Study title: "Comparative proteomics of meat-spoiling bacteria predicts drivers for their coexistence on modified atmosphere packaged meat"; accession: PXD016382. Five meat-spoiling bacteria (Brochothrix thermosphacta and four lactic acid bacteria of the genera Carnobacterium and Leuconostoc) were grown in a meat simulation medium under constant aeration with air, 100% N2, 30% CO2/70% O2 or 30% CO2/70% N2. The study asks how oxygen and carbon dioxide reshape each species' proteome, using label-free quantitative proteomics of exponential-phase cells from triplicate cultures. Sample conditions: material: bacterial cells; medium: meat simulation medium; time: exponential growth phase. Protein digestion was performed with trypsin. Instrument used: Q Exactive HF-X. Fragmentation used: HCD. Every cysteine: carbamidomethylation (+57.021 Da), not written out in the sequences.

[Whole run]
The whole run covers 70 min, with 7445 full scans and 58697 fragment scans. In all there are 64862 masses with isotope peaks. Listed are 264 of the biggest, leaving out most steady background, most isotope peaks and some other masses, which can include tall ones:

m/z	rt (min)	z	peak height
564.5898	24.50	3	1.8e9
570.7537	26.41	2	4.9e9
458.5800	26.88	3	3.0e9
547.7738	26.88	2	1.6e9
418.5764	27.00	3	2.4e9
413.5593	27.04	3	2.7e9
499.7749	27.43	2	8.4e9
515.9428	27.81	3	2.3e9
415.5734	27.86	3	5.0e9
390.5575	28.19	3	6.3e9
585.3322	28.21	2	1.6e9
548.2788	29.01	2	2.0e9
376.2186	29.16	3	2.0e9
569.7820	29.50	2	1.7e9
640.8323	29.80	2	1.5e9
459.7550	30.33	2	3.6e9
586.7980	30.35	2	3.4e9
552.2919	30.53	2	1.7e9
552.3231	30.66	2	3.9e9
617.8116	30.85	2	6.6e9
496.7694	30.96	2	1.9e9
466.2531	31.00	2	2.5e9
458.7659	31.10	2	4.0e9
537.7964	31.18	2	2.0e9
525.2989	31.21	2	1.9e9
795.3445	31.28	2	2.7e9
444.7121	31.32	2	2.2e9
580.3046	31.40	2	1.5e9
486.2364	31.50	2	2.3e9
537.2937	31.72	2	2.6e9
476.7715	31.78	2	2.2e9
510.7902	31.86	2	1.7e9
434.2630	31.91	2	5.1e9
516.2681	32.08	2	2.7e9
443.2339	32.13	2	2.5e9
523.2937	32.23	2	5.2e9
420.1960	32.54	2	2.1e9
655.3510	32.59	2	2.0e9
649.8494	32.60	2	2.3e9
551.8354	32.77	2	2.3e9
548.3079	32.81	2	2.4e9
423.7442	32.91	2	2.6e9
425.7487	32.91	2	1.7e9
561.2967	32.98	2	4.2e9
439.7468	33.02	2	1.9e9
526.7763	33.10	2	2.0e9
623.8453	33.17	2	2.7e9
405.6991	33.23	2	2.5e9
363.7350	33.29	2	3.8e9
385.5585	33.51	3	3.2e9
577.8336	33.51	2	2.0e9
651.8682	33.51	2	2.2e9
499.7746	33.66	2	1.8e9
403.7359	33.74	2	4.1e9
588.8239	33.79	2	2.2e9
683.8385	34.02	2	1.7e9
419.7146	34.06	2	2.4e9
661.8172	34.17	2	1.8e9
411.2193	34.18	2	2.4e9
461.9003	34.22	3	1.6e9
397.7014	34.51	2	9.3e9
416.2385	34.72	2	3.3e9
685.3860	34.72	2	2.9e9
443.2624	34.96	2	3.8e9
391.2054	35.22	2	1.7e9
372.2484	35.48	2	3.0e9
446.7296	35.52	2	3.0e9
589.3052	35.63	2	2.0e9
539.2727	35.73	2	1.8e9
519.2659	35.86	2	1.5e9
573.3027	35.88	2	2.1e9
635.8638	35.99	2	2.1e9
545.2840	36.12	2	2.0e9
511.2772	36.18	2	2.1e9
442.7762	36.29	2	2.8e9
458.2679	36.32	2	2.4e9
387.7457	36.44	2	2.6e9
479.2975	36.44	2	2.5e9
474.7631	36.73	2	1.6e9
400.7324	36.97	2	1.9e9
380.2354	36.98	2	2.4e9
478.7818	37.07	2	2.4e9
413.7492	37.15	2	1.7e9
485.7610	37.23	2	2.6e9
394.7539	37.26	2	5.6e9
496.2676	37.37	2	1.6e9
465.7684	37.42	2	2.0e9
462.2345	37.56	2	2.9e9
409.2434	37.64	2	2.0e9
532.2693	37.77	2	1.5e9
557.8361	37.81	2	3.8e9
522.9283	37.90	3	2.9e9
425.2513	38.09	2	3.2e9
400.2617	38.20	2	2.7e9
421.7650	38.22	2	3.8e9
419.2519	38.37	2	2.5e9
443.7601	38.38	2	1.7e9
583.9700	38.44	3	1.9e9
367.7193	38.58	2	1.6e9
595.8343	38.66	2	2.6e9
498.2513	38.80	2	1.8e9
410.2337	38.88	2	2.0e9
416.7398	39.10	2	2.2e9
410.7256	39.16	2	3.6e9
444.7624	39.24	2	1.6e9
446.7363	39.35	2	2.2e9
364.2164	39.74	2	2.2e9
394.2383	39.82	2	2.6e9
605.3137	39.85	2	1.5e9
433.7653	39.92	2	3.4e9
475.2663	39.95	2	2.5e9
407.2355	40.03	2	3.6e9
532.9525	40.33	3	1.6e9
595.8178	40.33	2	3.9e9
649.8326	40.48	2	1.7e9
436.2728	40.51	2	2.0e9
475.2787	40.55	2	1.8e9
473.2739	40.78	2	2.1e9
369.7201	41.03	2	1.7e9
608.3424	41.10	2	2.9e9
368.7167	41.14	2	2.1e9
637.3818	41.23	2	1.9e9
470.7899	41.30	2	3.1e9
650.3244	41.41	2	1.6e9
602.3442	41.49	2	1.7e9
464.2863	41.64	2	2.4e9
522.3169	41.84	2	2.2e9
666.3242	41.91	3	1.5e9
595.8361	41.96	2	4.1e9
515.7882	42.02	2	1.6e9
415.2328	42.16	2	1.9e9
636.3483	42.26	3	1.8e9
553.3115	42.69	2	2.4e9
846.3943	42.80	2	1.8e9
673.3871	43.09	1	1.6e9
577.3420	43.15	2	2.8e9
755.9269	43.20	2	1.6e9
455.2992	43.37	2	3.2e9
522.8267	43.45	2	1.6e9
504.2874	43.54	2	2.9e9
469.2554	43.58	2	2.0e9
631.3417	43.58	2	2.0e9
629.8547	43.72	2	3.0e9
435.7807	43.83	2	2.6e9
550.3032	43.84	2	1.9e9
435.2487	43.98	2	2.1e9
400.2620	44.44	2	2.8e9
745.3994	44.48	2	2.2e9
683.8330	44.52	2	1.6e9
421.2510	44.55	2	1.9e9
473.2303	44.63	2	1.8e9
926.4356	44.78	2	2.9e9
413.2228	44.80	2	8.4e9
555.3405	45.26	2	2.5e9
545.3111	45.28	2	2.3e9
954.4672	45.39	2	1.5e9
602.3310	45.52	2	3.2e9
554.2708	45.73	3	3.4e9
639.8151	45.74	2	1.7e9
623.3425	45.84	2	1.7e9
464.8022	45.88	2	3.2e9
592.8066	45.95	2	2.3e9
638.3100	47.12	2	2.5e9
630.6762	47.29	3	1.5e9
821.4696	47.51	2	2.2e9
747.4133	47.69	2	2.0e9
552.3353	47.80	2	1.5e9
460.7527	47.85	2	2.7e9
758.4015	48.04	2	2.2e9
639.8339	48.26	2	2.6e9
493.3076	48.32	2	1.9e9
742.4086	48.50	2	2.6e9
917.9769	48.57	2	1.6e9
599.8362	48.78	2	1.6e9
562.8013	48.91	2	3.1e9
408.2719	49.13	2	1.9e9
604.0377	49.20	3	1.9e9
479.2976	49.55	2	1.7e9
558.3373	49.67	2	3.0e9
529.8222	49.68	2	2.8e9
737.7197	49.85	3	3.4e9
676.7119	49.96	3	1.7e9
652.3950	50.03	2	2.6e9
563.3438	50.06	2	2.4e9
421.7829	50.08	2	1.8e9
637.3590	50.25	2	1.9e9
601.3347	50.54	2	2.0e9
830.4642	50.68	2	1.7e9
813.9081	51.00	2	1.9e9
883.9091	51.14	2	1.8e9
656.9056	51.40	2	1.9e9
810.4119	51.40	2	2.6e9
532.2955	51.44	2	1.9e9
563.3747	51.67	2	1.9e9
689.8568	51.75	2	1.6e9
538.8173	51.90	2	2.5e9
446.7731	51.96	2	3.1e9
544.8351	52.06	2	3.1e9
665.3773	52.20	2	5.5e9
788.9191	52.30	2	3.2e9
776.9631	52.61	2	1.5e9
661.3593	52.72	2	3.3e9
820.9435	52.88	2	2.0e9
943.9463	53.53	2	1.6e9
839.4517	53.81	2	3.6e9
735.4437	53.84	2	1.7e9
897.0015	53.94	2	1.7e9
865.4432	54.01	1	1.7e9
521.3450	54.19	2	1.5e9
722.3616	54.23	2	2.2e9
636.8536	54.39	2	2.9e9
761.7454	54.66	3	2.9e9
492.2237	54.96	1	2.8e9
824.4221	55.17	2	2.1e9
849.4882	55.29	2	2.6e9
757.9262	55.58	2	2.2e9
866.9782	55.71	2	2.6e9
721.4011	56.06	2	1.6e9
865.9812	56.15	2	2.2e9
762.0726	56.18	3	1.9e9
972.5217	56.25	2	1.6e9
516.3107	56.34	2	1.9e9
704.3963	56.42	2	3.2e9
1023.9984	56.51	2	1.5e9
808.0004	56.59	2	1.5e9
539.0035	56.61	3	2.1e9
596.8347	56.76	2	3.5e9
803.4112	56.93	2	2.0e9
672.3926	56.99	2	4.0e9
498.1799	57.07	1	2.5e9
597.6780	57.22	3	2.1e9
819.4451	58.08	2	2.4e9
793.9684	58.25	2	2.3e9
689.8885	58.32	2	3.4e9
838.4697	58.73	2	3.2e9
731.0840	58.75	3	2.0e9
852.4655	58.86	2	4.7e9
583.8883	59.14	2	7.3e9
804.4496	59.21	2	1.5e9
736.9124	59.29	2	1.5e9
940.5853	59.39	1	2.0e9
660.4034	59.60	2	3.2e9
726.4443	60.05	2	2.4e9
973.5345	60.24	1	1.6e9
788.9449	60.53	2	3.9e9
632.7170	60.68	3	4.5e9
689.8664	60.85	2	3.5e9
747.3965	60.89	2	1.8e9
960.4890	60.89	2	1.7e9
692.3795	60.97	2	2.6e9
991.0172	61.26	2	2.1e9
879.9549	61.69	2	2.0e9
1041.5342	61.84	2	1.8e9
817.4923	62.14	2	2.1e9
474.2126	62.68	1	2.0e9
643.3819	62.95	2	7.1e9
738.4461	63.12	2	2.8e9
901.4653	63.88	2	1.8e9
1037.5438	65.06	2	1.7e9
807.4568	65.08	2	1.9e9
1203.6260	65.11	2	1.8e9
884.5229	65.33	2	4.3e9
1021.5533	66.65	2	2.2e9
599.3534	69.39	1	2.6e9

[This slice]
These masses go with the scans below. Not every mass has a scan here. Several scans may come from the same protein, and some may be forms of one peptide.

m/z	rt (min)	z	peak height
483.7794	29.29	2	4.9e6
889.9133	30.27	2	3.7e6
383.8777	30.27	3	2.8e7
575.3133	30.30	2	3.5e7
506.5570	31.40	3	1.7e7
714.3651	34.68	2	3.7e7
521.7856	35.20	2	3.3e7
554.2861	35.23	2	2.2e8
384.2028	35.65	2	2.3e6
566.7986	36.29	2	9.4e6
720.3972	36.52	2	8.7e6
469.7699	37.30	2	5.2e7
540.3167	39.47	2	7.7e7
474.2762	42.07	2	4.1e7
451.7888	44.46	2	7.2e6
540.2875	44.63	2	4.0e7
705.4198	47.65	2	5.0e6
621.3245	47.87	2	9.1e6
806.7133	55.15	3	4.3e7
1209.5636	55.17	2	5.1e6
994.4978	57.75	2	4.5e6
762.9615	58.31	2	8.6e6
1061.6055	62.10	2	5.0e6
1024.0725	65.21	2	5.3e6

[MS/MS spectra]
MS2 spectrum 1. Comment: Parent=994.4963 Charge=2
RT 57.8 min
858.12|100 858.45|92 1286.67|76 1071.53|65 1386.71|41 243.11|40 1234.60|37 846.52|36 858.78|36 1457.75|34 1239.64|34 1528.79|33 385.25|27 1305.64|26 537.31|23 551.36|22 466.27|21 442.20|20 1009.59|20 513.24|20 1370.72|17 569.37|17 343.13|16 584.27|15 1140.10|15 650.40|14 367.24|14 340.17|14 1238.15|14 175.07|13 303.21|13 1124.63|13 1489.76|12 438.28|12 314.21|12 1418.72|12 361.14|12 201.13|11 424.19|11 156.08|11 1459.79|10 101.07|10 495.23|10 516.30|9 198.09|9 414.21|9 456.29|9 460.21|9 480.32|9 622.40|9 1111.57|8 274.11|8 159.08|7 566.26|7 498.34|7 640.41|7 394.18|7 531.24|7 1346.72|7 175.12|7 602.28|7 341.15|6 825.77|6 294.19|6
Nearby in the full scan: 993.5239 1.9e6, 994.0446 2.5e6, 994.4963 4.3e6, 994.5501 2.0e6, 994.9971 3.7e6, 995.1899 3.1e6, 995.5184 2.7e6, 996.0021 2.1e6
Suggested sequence: not identified

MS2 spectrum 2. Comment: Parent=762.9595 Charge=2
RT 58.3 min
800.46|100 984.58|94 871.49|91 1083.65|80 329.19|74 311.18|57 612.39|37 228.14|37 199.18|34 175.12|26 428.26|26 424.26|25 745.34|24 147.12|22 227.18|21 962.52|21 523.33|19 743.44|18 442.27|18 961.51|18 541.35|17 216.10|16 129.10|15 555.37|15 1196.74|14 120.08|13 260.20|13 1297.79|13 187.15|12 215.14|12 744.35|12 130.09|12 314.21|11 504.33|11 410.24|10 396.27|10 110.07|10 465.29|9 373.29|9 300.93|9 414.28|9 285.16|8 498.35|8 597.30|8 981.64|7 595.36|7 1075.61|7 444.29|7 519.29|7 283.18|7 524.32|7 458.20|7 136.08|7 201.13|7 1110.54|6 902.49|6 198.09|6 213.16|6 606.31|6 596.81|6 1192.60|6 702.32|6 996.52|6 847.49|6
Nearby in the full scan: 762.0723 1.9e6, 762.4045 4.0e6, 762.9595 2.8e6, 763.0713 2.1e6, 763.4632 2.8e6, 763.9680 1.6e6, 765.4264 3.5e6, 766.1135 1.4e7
Suggested sequence: INTIVIAGMGGPLIR - 0.99
From: tRNA (Adenine(22)-N(1))-methyltransferase (trmK, A0A1D2KNF6)
Assigned peaks: y1 at 175.12 | int TI-CO at 187.15 | int NT-H2O at 198.09 | int LI-CO at 199.18 | int IV at 213.16 | int TI at 215.14 | int NT at 216.10 | int LI at 227.18 | b2 at 228.14 | b3-H2O at 311.18 | int TIV at 314.21 | b3 at 329.19 | a4 at 414.28 | b4-H2O at 424.26 | int NTIV at 428.26 | b4 at 442.27 | y4 at 498.35 | b5-H2O at 523.33 | b5 at 541.35 | y5 at 555.37 | y6-NH3 at 595.36 | y6 at 612.39 | y7 at 743.44 | y8 at 800.46 | y9 at 871.49 | y10 at 984.58 | y11 at 1083.65 | y12 at 1196.74 | y13 at 1297.79

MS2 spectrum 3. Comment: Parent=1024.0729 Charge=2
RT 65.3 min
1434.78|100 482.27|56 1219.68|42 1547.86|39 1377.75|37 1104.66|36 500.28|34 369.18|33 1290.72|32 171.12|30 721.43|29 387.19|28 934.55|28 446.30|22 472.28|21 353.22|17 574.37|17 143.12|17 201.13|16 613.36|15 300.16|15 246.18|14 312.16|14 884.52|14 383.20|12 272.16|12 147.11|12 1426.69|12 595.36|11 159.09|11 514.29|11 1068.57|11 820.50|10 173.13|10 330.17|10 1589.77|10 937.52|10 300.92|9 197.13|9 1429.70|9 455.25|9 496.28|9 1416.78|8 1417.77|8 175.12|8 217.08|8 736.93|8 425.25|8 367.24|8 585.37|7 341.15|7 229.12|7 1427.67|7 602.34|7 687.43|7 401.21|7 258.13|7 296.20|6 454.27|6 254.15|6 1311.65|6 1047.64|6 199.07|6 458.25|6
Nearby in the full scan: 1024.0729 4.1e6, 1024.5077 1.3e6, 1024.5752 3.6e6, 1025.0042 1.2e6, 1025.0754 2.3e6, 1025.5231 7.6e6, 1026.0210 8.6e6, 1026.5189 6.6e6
Suggested sequence: AVESLLGSADGLNVFQSIVK - 0.99
From: Phosphoribosylformylglycinamidine synthase subunit PurQ (purQ, A0A1D2K011)
Assigned peaks: a2 at 143.12 | y1 at 147.11 | b2 at 171.12 | int SL-CO at 173.13 | int ES-H2O at 199.07 | int SL at 201.13 | int ES at 217.08 | int VE at 229.12 | y2 at 246.18 | a3 at 272.16 | b3 at 300.16 | int ESL-H2O at 312.16 | int ESL at 330.17 | b4-H2O at 369.18 | b4 at 387.19 | y4 at 446.30 | a5 at 472.28 | b5-H2O at 482.27 | b5 at 500.28 | y5 at 574.37 | a6 at 585.37 | b6-H2O at 595.36 | b6 at 613.36 | y6 at 721.43 | y7 at 820.50 | y8 at 934.55 | y9 at 1047.64 | y10 at 1104.66 | y11 at 1219.68 | y12 at 1290.72 | y13 at 1377.75 | y14-H2O at 1416.78 | y14-H2O+i at 1417.77 | y14 at 1434.78 | y15 at 1547.86

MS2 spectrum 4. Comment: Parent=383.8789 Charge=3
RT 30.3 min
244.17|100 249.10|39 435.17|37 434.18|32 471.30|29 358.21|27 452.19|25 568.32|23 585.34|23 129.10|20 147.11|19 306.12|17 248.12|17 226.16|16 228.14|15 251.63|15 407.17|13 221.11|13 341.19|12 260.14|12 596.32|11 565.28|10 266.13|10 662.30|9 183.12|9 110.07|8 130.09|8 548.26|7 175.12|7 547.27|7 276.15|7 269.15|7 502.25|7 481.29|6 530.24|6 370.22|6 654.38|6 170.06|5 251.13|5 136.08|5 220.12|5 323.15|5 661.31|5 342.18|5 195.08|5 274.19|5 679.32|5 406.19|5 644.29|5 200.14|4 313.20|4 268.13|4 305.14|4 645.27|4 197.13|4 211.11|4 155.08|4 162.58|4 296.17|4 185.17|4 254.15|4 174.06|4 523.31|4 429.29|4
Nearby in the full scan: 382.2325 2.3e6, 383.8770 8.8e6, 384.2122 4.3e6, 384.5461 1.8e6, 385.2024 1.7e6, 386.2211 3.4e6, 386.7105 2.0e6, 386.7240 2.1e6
Suggested sequence: QHGELNLNPK - 0.99
From: Chromosomal replication initiator protein DnaA (dnaA, A0A1D2KLJ2)
Assigned peaks: imm H at 110.07 | y1-H2O at 129.10 | y1-NH3 at 130.09 | y1 at 147.11 | int LN-CO at 200.14 | y2-H2O at 226.16 | int LN at 228.14 | y2 at 244.17 | b2-H2O at 248.12 | b2-NH3 at 249.10 | b2 at 266.13 | b3-H2O at 305.14 | b3-NH3 at 306.12 | b3 at 323.15 | y3-NH3 at 341.19 | int NLN at 342.18 | y3 at 358.21 | b4-H2O at 434.18 | b4-NH3 at 435.17 | b4 at 452.19 | y4 at 471.30 | b5-H2O at 547.27 | b5-NH3 at 548.26 | b5 at 565.28 | y5-NH3 at 568.32 | y5 at 585.34 | b6-H2O at 661.31 | b6-NH3 at 662.30 | b6 at 679.32

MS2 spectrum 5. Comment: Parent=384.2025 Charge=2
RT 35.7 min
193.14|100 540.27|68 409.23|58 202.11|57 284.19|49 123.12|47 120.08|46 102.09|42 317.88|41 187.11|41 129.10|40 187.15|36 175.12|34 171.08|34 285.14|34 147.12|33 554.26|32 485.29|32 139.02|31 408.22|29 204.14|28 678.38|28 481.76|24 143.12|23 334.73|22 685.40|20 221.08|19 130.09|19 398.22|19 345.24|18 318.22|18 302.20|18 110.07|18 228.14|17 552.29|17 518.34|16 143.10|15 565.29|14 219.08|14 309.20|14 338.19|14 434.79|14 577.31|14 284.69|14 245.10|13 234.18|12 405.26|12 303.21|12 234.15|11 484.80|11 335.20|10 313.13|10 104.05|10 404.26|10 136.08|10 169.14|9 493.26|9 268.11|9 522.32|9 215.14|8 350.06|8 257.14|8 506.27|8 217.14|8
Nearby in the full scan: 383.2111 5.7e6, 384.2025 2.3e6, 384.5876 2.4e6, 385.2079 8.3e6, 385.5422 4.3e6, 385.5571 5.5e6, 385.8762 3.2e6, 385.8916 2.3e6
Suggested sequence: GGLMAYR - 0.90
From: Putative Na+driven efflux transporter (BTBSAS_220033, A0A2X0QUL1)
Assigned peaks: imm M at 104.05 | imm Y at 136.08 | y1 at 175.12 | b3 at 228.14 | y2 at 338.19 | y3 at 409.23 | y4 at 540.27

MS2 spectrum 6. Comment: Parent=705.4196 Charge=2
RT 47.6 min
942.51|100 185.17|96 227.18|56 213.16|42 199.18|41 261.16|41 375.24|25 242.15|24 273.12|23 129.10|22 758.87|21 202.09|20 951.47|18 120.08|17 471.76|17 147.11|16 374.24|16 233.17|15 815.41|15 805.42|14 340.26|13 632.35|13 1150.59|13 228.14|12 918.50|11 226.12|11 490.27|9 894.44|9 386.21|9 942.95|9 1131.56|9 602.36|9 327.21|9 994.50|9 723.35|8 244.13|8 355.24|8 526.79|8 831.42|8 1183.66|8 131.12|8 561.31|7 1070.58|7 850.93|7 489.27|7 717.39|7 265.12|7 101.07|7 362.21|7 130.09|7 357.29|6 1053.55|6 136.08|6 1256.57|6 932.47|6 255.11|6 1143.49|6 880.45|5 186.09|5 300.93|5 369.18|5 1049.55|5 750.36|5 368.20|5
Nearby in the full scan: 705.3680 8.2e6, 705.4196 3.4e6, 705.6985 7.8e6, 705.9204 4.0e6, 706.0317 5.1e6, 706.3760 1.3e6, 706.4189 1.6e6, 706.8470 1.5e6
Suggested sequence: LILQPNVAAN(+0.98)SIR - 0.99
From: tRNA (Adenine(22)-N(1))-methyltransferase (trmK, A0A1D2KNF6)
Assigned peaks: imm Q at 101.07 | a2 at 199.18 | b2 at 227.18 | int VAA at 242.15 | b3 at 340.26 | int ILQ at 355.24 | y3 at 375.24 | y9^2 at 471.76 | y4 at 490.27 | y10-H2O^2 at 526.79 | y5 at 561.31 | y6 at 632.35 | y9 at 942.51 | y10-NH3 at 1053.55 | y10 at 1070.58 | y11 at 1183.66

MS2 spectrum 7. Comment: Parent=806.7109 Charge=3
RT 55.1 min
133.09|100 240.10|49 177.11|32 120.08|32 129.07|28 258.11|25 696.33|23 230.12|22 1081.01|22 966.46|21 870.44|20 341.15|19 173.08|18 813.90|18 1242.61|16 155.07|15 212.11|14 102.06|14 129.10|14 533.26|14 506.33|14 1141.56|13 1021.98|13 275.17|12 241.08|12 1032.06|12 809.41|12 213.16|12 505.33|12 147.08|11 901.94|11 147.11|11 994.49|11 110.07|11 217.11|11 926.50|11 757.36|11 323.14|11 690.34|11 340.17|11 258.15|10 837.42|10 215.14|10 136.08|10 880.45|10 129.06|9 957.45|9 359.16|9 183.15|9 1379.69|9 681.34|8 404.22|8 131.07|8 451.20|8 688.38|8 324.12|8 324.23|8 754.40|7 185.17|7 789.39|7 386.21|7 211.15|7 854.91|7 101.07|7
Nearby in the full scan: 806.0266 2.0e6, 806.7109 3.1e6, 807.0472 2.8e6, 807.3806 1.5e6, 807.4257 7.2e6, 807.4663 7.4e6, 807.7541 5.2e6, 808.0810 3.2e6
Suggested sequence: EQTQEEFFHTFNALYEEQK - 0.99
From: Chromosomal replication initiator protein DnaA (dnaA, A0A1D2KLJ2)
Assigned peaks: imm Q at 101.07 | a1 at 102.06 | imm H at 110.07 | imm F at 120.08 | y1-H2O at 129.10 | imm Y at 136.08 | y1 at 147.11 | a2 at 230.12 | b2-H2O at 240.10 | b2-NH3 at 241.08 | b2 at 258.11 | y2-NH3 at 258.15 | y2 at 275.17 | b3-H2O at 341.15 | b3 at 359.16 | y3-H2O at 386.21 | y3 at 404.22 | y4 at 533.26 | y11-H2O^2 at 681.34 | y11^2 at 690.34 | y5 at 696.33 | y6 at 809.41 | y13^2 at 837.42 | y7 at 880.45 | y14^2 at 901.94 | y15-H2O^2 at 957.45 | y15^2 at 966.46 | y8 at 994.49 | y16-NH3^2 at 1021.98 | y17^2 at 1081.01 | y9 at 1141.56 | y10 at 1242.61 | y11 at 1379.69

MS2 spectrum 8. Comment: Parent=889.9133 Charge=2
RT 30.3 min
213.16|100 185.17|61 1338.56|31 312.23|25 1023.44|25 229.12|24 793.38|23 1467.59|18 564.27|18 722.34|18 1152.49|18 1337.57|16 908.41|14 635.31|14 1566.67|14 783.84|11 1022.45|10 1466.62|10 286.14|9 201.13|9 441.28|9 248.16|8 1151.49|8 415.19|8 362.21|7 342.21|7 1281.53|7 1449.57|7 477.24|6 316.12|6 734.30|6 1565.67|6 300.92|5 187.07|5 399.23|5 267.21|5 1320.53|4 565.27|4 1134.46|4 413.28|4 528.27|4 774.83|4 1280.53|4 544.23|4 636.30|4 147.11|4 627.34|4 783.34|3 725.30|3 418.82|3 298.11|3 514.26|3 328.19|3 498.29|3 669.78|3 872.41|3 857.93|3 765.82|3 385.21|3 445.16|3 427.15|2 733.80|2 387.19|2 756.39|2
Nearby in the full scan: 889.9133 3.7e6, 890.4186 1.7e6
Suggested sequence: VIVEGEEN(+0.98)DASASDNTK - 0.99
From: Chromosomal replication initiator protein DnaA (dnaA, A0A1D2KLJ2)
Assigned peaks: y1 at 147.11 | a2 at 185.17 | int EG at 187.07 | int VE-CO at 201.13 | b2 at 213.16 | int VE at 229.12 | y2 at 248.16 | int VEG at 286.14 | int EGE-H2O at 298.11 | b3 at 312.23 | int EGE at 316.12 | int IVE at 342.21 | y3 at 362.21 | int IVEG at 399.23 | a4 at 413.28 | int VEGE at 415.19 | b4 at 441.28 | int EGEE at 445.16 | y4 at 477.24 | b5 at 498.29 | y5 at 564.27 | b6 at 627.34 | y6 at 635.31 | y13^2 at 669.78 | y7 at 722.34 | y14-H2O^2 at 725.30 | y14^2 at 734.30 | b7 at 756.39 | y15-H2O^2 at 774.83 | y15^2 at 783.84 | y8 at 793.38 | y9 at 908.41 | y10 at 1023.44 | y11-H2O at 1134.46 | y11 at 1152.49 | y12 at 1281.53 | y13-H2O at 1320.53 | y13 at 1338.56 | y14-H2O at 1449.57 | y14 at 1467.59 | y15 at 1566.67

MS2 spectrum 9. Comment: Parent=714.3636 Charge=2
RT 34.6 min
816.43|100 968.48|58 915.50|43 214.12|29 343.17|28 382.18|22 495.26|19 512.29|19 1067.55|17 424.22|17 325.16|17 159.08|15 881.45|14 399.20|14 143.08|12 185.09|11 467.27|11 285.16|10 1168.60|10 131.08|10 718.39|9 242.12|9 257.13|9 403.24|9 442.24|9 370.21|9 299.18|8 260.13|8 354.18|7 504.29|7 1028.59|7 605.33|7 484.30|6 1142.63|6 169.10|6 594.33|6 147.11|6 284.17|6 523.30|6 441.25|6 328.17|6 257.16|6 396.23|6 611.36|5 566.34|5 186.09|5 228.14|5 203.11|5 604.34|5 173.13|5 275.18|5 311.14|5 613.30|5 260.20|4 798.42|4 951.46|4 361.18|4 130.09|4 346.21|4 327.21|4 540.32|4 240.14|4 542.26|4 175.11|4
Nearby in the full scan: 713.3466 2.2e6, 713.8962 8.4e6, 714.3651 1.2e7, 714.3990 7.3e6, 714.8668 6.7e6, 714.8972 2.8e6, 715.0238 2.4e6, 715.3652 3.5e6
Suggested sequence: SATTVSYNTNEIK - 0.99
From: tRNA (Adenine(22)-N(1))-methyltransferase (trmK, A0A1D2KNF6)
Assigned peaks: y1-NH3 at 130.09 | a2 at 131.08 | y1 at 147.11 | b2 at 159.08 | b3-H2O at 242.12 | b3 at 260.13 | y2 at 260.20 | b4-H2O at 343.17 | b4 at 361.18 | b5-H2O at 442.24 | y5 at 604.34 | y6 at 718.39 | y7 at 881.45 | y8-NH3 at 951.46 | y8 at 968.48 | y9 at 1067.55 | y10 at 1168.60

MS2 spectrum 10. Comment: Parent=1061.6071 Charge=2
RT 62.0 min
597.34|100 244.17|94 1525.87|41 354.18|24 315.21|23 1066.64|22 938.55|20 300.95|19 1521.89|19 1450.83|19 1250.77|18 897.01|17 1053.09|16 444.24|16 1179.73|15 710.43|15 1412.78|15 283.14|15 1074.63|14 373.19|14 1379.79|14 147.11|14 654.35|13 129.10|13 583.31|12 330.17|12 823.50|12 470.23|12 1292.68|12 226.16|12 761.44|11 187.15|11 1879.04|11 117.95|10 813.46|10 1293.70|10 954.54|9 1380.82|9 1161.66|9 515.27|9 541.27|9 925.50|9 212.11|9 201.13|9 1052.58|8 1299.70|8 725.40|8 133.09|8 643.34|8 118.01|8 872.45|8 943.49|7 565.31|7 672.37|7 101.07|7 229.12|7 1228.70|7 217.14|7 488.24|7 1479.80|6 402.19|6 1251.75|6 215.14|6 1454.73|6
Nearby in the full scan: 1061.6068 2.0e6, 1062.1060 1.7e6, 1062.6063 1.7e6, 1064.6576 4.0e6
Suggested sequence: TIDASLAAEALKDIIPNAAPK - 0.99
From: Chromosomal replication initiator protein DnaA (dnaA, A0A1D2KLJ2)
Assigned peaks: y1-H2O at 129.10 | y1 at 147.11 | a2 at 187.15 | int SL at 201.13 | int PN at 212.11 | b2 at 215.14 | y2-H2O at 226.16 | int ID at 229.12 | y2 at 244.17 | int PNA at 283.14 | y3 at 315.21 | b3 at 330.17 | int PNAA at 354.18 | b5-H2O at 470.23 | b5 at 488.24 | b6-H2O at 583.31 | y6 at 597.34 | b7-H2O at 654.35 | b7 at 672.37 | y7 at 710.43 | b8-H2O at 725.40 | y15^2 at 761.44 | b9 at 872.45 | y9 at 938.55 | b10 at 943.49 | y19^2 at 954.54 | parent-NH3^2 at 1053.09 | y10 at 1066.64 | y11 at 1179.73 | y12 at 1250.77 | b13 at 1299.70 | b14 at 1412.78 | y14 at 1450.83 | y15 at 1521.89 | b15 at 1525.87 | b19 at 1879.04

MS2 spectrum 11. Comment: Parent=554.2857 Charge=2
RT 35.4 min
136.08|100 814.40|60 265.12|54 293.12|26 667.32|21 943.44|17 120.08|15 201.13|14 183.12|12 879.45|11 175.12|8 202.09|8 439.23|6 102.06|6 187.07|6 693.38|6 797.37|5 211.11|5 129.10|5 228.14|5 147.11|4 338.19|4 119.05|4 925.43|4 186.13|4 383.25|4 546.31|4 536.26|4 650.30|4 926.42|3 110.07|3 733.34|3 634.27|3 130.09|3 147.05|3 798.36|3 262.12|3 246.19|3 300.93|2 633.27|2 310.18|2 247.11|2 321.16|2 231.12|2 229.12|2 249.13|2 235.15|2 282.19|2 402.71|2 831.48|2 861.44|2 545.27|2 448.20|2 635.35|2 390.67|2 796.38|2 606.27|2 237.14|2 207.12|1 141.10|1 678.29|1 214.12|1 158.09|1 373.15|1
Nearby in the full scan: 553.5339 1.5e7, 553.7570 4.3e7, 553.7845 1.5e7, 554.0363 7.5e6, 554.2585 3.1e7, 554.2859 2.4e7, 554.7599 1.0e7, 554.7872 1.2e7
Suggested sequence: EVGEFYHVK - 0.99
From: Chromosomal replication initiator protein DnaA (dnaA, A0A1D2KLJ2)
Assigned peaks: a1 at 102.06 | imm H at 110.07 | imm F at 120.08 | y1-H2O at 129.10 | y1-NH3 at 130.09 | imm Y at 136.08 | y1 at 147.11 | int GE at 187.07 | a2 at 201.13 | b2-H2O at 211.11 | b2 at 229.12 | int HV at 237.14 | y2 at 246.19 | y3 at 383.25 | y6-H2O^2 at 402.71 | int FYH at 448.20 | y4 at 546.31 | y5 at 693.38 | y7-H2O at 861.44 | y7 at 879.45 | b8-H2O at 943.44

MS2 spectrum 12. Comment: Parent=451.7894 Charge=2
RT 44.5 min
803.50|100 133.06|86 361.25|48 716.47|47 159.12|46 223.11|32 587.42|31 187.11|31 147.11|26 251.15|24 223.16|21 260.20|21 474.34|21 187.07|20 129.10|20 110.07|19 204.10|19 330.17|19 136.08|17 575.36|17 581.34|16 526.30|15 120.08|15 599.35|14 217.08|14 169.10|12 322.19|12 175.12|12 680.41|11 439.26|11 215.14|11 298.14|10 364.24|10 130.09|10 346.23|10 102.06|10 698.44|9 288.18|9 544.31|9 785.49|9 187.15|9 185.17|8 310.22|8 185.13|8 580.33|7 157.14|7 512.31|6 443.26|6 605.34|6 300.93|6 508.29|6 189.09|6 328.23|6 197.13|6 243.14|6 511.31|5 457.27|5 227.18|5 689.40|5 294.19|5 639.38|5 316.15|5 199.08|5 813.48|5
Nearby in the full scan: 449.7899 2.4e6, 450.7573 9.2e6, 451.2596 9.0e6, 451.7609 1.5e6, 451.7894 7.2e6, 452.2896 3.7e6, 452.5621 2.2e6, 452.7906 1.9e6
Suggested sequence: VSELITLK - 0.99
From: Tyrosine recombinase XerD (ripX, A0A2X0PWZ1)
Assigned peaks: imm E at 102.06 | y1-H2O at 129.10 | y1-NH3 at 130.09 | y1 at 147.11 | a2 at 159.12 | b2-H2O at 169.10 | b2 at 187.11 | int IT-CO at 187.15 | int SE-CO at 189.09 | int IT-H2O at 197.13 | int SE-H2O at 199.08 | int IT at 215.14 | int SE at 217.08 | int LI at 227.18 | int EL at 243.14 | y2 at 260.20 | b3-H2O at 298.14 | int LIT-H2O at 310.22 | b3 at 316.15 | int LIT at 328.23 | int SEL at 330.17 | y3 at 361.25 | int SELI at 443.26 | y4 at 474.34 | y5 at 587.42 | y6 at 716.47 | y7-H2O at 785.49 | y7 at 803.50

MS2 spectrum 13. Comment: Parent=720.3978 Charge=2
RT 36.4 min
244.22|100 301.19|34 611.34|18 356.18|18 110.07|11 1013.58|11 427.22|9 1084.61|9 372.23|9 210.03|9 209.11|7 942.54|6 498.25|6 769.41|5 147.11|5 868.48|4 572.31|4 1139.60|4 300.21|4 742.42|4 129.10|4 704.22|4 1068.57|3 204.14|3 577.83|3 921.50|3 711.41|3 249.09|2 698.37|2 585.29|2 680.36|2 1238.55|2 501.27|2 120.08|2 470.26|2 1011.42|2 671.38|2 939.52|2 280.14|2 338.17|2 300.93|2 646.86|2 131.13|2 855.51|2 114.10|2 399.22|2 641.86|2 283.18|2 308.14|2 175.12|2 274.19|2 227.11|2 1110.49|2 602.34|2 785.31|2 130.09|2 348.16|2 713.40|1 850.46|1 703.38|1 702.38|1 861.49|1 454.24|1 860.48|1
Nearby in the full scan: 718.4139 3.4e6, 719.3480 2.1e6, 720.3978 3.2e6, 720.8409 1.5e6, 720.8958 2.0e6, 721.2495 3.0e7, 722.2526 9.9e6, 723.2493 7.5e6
Suggested sequence: FAHAASLAVAEAPGK - 0.99
From: Chromosomal replication initiator protein DnaA (dnaA, A0A1D2KLJ2)
Assigned peaks: imm H at 110.07 | imm F at 120.08 | y1-H2O at 129.10 | y1-NH3 at 130.09 | y1 at 147.11 | y2 at 204.14 | int AH at 209.11 | int AHA at 280.14 | y3-H2O at 283.18 | y3 at 301.19 | b3-H2O at 338.17 | b3 at 356.18 | y4 at 372.23 | a4 at 399.22 | b4 at 427.22 | b10^2 at 470.26 | b5 at 498.25 | y5 at 501.27 | y6 at 572.31 | b6 at 585.29 | y13-H2O^2 at 602.34 | y13^2 at 611.34 | y14^2 at 646.86 | y7 at 671.38 | b7-H2O at 680.36 | b7 at 698.37 | y8 at 742.42 | b8 at 769.41 | b9-H2O at 850.46 | y9 at 855.51 | b9 at 868.48 | b10 at 939.52 | y10 at 942.54 | y11 at 1013.58 | b11 at 1068.57 | y12 at 1084.61 | b12 at 1139.60

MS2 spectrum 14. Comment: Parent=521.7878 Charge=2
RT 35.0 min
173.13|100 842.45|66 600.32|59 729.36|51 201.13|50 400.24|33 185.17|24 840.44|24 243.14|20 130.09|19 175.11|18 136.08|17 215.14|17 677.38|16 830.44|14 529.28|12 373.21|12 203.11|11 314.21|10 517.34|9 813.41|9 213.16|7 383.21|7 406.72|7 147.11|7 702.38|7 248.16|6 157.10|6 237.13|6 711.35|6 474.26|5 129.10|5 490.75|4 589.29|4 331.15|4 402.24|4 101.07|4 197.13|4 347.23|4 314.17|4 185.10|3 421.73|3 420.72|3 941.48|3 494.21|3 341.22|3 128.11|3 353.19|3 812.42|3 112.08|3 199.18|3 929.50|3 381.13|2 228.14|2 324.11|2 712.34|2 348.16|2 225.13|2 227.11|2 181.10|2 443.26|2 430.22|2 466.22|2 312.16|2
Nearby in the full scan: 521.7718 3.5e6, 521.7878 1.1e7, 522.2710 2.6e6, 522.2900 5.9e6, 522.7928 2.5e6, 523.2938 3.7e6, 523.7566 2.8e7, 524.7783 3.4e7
Suggested sequence: SILEAEPQR - 0.99
From: tRNA (Adenine(22)-N(1))-methyltransferase (trmK, A0A1D2KNF6)
Assigned peaks: imm Q at 101.07 | a2 at 173.13 | b2 at 201.13 | int LE-CO at 215.14 | int LE-H2O at 225.13 | int EP at 227.11 | int LE at 243.14 | int LEA at 314.17 | b3 at 314.21 | y3-NH3 at 383.21 | y3 at 400.24 | y7^2 at 421.73 | b4 at 443.26 | y4 at 529.28 | y5 at 600.32 | y6-H2O at 711.35 | y6-NH3 at 712.34 | y6 at 729.36 | y7 at 842.45
Another precursor seems to contribute: IVQIDTPEK, charge 2, m/z 521.80; its peaks: y1 at 147.11 | b2 at 213.16 | b3 at 341.22 | y3 at 373.21 | y4 at 474.26 | y5 at 589.29 | y6 at 702.38 | y7 at 830.44 | y8 at 929.50

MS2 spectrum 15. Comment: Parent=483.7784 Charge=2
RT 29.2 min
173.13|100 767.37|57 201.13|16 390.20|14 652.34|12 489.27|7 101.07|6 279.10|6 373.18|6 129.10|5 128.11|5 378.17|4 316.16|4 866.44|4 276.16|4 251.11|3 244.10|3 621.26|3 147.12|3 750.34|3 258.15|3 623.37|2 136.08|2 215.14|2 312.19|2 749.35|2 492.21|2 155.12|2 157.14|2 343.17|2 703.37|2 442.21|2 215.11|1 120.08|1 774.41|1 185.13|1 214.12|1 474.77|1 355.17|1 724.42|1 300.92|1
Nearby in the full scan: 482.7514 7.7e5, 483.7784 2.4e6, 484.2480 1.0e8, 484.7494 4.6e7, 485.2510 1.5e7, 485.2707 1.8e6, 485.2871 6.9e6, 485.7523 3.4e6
Suggested sequence: EITPHTLR - 0.25
From: Tyrosine recombinase XerD (ripX, A0A2X0PWZ1), if the peptide is right
Assigned peaks: a2 at 215.14 | y5^2 at 312.19 | parent-H2O^2 at 474.77 | y5 at 623.37 | y6 at 724.42 | b7-H2O at 774.41

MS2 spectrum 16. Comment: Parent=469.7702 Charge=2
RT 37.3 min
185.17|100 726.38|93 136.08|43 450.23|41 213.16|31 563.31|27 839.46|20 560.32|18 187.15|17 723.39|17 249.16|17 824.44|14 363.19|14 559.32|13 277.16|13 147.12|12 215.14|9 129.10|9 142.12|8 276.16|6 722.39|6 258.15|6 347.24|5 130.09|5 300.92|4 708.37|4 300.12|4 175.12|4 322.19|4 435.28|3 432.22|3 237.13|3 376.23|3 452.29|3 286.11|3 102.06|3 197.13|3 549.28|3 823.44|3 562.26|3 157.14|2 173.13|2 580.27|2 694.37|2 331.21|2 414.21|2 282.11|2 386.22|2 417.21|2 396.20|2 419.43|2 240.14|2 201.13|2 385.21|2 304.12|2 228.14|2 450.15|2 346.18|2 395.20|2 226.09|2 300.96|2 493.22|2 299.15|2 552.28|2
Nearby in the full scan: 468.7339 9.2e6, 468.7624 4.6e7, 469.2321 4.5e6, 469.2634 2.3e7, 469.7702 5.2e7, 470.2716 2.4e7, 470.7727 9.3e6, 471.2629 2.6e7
Suggested sequence: VLYLSSEK - 0.99
From: Chromosomal replication initiator protein DnaA (dnaA, A0A1D2KLJ2)
Assigned peaks: imm E at 102.06 | y1-H2O at 129.10 | y1-NH3 at 130.09 | imm Y at 136.08 | y1 at 147.12 | int LS-CO at 173.13 | a2 at 185.17 | int LS at 201.13 | b2 at 213.16 | int LY-CO at 249.16 | y2-H2O at 258.15 | y2 at 276.16 | int LY at 277.16 | int SSE-H2O at 286.11 | int SSE at 304.12 | y3 at 363.19 | b3 at 376.23 | int LSSE at 417.21 | y4-H2O at 432.22 | y4 at 450.23 | y5 at 563.31 | y6-H2O at 708.37 | y6 at 726.38 | y7 at 839.46

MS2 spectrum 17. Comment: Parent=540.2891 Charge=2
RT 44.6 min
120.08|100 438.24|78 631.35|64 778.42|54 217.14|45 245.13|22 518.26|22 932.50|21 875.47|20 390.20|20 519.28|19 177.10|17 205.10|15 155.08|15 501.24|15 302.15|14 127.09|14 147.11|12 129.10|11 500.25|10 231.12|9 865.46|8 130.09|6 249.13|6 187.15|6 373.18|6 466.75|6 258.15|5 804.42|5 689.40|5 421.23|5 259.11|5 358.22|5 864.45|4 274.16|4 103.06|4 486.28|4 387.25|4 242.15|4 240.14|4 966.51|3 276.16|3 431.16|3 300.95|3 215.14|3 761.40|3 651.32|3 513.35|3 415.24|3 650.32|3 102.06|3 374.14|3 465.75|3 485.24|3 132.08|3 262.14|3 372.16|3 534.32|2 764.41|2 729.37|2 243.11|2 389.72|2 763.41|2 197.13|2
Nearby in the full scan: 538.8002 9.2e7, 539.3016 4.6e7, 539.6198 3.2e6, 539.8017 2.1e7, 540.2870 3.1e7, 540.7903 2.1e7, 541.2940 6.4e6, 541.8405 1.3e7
Suggested sequence: FGPFLQNEK - 0.99
From: tRNA (Adenine(22)-N(1))-methyltransferase (trmK, A0A1D2KNF6)
Assigned peaks: imm E at 102.06 | imm F at 120.08 | int GP-CO at 127.09 | y1-H2O at 129.10 | y1-NH3 at 130.09 | y1 at 147.11 | int GP at 155.08 | a2 at 177.10 | b2 at 205.10 | int PF-CO at 217.14 | int LQ at 242.15 | int QN at 243.11 | int PF at 245.13 | y2-H2O at 258.15 | a3 at 274.16 | y2 at 276.16 | b3 at 302.15 | int PFL at 358.22 | int QNE at 372.16 | y3-NH3 at 373.18 | y6^2 at 389.72 | y3 at 390.20 | int GPFL at 415.24 | y7^2 at 438.24 | y8^2 at 466.75 | int LQNE at 485.24 | int PFLQ at 486.28 | y4-H2O at 500.25 | y4-NH3 at 501.24 | y4 at 518.26 | y5 at 631.35 | int PFLQNE at 729.37 | y6-NH3 at 761.40 | y6 at 778.42 | b7 at 804.42 | y7 at 875.47 | y8 at 932.50

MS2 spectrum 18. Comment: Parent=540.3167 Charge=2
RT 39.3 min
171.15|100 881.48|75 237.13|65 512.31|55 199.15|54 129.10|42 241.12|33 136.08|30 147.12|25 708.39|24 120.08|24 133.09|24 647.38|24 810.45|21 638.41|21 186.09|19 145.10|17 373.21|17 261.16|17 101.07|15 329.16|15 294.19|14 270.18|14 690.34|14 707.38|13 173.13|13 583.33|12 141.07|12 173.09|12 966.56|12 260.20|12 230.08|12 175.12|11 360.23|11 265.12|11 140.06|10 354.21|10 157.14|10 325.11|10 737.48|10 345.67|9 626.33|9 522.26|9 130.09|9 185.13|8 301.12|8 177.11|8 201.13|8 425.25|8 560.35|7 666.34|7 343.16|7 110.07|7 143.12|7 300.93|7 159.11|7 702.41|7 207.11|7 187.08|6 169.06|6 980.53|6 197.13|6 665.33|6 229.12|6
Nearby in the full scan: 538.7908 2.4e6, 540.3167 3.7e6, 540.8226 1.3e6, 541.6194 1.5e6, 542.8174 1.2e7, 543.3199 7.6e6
Suggested sequence: VVAYSSLVNK - 0.99
From: Chromosomal replication initiator protein DnaA (dnaA, A0A1D2KLJ2)
Assigned peaks: y1-H2O at 129.10 | y1-NH3 at 130.09 | imm Y at 136.08 | y1 at 147.12 | a2 at 171.15 | b2 at 199.15 | y2 at 261.16 | b3 at 270.18 | y3 at 360.23 | y5 at 560.35 | y6 at 647.38 | y7 at 810.45 | y8 at 881.48

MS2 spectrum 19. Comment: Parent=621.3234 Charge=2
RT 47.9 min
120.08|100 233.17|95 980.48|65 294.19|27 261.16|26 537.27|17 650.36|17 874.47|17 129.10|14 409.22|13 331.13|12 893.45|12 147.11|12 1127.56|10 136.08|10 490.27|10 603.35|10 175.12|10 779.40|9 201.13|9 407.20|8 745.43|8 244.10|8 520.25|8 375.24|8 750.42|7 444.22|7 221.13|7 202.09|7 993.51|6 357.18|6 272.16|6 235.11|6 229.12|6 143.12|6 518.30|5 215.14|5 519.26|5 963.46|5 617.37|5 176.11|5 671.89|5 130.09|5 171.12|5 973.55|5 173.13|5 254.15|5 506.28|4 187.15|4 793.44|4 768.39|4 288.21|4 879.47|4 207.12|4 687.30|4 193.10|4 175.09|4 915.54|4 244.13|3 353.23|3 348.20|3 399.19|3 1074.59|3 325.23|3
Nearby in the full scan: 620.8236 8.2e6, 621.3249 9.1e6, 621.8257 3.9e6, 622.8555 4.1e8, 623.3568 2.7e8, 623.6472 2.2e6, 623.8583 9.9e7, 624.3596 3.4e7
Suggested sequence: FTNEFIN(+0.98)SIR - 0.95
From: Chromosomal replication initiator protein DnaA (dnaA, A0A1D2KLJ2)
Assigned peaks: imm F at 120.08 | y1 at 175.12 | a2 at 221.13 | y2 at 288.21 | y3 at 375.24 | y4 at 490.27 | y5 at 603.35 | y6 at 750.42 | y7 at 879.47 | y8 at 993.51

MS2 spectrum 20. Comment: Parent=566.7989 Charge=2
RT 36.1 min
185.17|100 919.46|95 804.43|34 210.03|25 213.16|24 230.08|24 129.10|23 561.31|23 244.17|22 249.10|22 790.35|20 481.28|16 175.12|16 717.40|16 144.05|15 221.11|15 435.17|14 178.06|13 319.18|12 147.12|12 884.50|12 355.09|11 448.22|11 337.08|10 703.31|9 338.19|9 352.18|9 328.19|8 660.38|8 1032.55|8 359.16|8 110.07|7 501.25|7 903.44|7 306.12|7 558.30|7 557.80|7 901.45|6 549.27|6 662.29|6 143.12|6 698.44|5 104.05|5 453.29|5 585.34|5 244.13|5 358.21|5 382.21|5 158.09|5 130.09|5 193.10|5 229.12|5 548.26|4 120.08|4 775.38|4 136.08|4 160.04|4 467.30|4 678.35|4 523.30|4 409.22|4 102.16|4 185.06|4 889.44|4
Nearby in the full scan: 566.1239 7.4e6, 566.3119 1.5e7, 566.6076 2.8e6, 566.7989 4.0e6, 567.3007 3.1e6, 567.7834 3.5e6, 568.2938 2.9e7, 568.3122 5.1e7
Relative to scan 4, this peptide measures about 17.03 Da lighter. Shared peaks include scan 4's y1, y2, y3 and y5. Moved by the same mass: scan 4's b2 to 249.10, b3 to 306.12, b4 to 435.17, b5 to 548.26, b6 to 662.29.
Suggested sequence: (-17.03)-QHGELNLNPK - 0.99
From: Chromosomal replication initiator protein DnaA (dnaA, A0A1D2KLJ2)
Assigned peaks: imm H at 110.07 | y1-H2O at 129.10 | y1-NH3 at 130.09 | y1 at 147.12 | a2 at 221.11 | y2 at 244.17 | b2 at 249.10 | b3 at 306.12 | y3 at 358.21 | b4 at 435.17 | y4-H2O at 453.29 | b5 at 548.26 | y5 at 585.34 | b6 at 662.29 | y6 at 698.44 | b7 at 775.38 | y8 at 884.50
Another precursor seems to contribute: VIDSGVIEGSR, charge 2, m/z 566.32; its peaks: y1 at 175.12 | b2 at 213.16 | y3 at 319.18 | b3 at 328.19 | y4 at 448.22 | y5 at 561.31 | y6 at 660.38 | y7 at 717.40 | y8 at 804.43 | y9 at 919.46 | y10 at 1032.55

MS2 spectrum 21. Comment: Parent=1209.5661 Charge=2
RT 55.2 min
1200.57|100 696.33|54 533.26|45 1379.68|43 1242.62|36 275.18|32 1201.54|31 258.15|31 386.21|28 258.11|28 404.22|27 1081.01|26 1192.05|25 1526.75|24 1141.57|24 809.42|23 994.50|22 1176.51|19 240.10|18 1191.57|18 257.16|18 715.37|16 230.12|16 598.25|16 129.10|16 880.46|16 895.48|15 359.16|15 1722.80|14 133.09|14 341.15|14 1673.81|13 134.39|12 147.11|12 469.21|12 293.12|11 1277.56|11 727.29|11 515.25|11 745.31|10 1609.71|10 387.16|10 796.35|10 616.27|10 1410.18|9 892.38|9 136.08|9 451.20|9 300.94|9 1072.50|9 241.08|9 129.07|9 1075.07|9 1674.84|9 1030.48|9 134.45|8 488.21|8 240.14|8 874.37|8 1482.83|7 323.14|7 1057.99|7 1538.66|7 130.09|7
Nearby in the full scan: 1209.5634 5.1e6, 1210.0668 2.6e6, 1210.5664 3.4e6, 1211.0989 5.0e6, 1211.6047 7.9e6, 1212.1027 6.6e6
The same neutral mass as scan 7, at another charge and at about the same time. Shared peaks include scan 7's y5, y6, y7, y8, y9, y10, y11 and y17^2.
Suggested sequence: EQTQEEFFHTFNALYEEQK - 0.99
From: Chromosomal replication initiator protein DnaA (dnaA, A0A1D2KLJ2)
Assigned peaks: y1-H2O at 129.10 | y1-NH3 at 130.09 | imm Y at 136.08 | y1 at 147.11 | a2 at 230.12 | b2-H2O at 240.10 | b2-NH3 at 241.08 | y2-H2O at 257.16 | b2 at 258.11 | y2-NH3 at 258.15 | y2 at 275.18 | int YE at 293.12 | b3-H2O at 341.15 | b3 at 359.16 | y3-H2O at 386.21 | int QEE at 387.16 | y3 at 404.22 | b4-H2O at 469.21 | int TQEE at 488.21 | y4-H2O at 515.25 | y4 at 533.26 | b5-H2O at 598.25 | b5 at 616.27 | y5 at 696.33 | b6-H2O at 727.29 | b6 at 745.31 | b13-H2O^2 at 796.35 | y6 at 809.42 | b7-H2O at 874.37 | y7 at 880.46 | b7 at 892.38 | y8 at 994.50 | y17-NH3^2 at 1072.50 | y17^2 at 1081.01 | y9 at 1141.57 | b9 at 1176.51 | parent-H2O^2 at 1200.57 | y10 at 1242.62 | b10 at 1277.56 | y11 at 1379.68 | y12 at 1526.75 | b13 at 1609.71 | y13 at 1673.81 | b14 at 1722.80

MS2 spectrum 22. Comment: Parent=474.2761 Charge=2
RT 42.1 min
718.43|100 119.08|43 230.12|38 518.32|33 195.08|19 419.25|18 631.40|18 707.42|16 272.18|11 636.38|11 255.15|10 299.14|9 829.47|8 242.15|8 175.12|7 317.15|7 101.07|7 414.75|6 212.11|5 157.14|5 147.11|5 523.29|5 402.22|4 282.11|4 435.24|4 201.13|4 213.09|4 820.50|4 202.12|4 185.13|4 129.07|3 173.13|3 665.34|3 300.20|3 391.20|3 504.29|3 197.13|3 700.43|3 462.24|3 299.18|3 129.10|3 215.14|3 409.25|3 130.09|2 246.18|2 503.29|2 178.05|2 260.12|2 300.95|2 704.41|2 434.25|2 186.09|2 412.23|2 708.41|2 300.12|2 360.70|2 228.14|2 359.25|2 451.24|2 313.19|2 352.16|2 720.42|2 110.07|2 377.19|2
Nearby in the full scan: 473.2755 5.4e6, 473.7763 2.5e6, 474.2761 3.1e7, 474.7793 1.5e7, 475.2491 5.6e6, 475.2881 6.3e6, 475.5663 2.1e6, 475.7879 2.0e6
Suggested sequence: TQSIVFPR - 0.99
From: Chromosomal replication initiator protein DnaA (dnaA, A0A1D2KLJ2)
Assigned peaks: imm Q at 101.07 | int SI-CO at 173.13 | y1 at 175.12 | int SI at 201.13 | a2 at 202.12 | b2-H2O at 212.11 | b2-NH3 at 213.09 | b2 at 230.12 | y2-NH3 at 255.15 | y2 at 272.18 | b3-H2O at 299.14 | b3-NH3 at 300.12 | int SIV at 300.20 | b3 at 317.15 | y3-NH3 at 402.22 | b4-H2O at 412.23 | y7-H2O^2 at 414.75 | y3 at 419.25 | y4 at 518.32 | y5 at 631.40 | y6-H2O at 700.43 | y6 at 718.43 | y7-NH3 at 829.47
Another precursor seems to contribute: GALAINYVK, charge 2, m/z 474.79; its peaks: b2 at 129.07 | y1 at 147.11 | b3 at 242.15 | y2 at 246.18 | b4 at 313.19 | y4 at 523.29 | y5 at 636.38 | y6 at 707.42 | y7 at 820.50

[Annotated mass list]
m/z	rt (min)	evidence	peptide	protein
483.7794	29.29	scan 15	EITPHTLR (only a guess)	ripX, if the peptide is right
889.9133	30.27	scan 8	VIVEGEEN(+0.98)DASASDNTK	dnaA
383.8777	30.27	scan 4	QHGELNLNPK	dnaA
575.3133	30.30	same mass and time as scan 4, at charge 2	QHGELNLNPK	dnaA
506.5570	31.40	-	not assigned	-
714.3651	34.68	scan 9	SATTVSYNTNEIK	trmK
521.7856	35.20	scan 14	SILEAEPQR	trmK
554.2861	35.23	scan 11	EVGEFYHVK	dnaA
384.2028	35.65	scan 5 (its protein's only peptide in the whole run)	GGLMAYR	Putative Na+driven efflux transporter (A0A2X0QUL1) (rests on one peptide)
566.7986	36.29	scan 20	(-17.03)-QHGELNLNPK	dnaA
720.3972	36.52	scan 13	FAHAASLAVAEAPGK	dnaA
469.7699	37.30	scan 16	VLYLSSEK	dnaA
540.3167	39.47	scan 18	VVAYSSLVNK	dnaA
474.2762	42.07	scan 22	TQSIVFPR	dnaA
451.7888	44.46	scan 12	VSELITLK	ripX
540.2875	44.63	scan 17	FGPFLQNEK	trmK
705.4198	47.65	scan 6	LILQPNVAAN(+0.98)SIR	trmK
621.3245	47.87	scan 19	FTNEFIN(+0.98)SIR	dnaA
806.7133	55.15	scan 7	EQTQEEFFHTFNALYEEQK	dnaA
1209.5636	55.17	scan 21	EQTQEEFFHTFNALYEEQK	dnaA
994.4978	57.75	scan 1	not assigned	-
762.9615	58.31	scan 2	INTIVIAGMGGPLIR	trmK
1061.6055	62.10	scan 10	TIDASLAAEALKDIIPNAAPK	dnaA
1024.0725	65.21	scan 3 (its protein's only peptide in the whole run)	AVESLLGSADGLNVFQSIVK	purQ (rests on one peptide)

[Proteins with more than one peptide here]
- Scans 2, 6, 9, 14 and 17: 5 peptides of tRNA (Adenine(22)-N(1))-methyltransferase (trmK, A0A1D2KNF6). These scans cover residues 89-112, 119-131 and 162-183 of its 233 residues.
- Scans 4, 7, 8, 10, 11, 13, 16, 18, 19, 20, 21 and 22: 10 peptides of Chromosomal replication initiator protein DnaA (dnaA, A0A1D2KLJ2). These scans cover residues 78-94, 105-114, 128-142, 177-194, 223-241, 322-352, 362-370 and 380-387 of its 447 residues.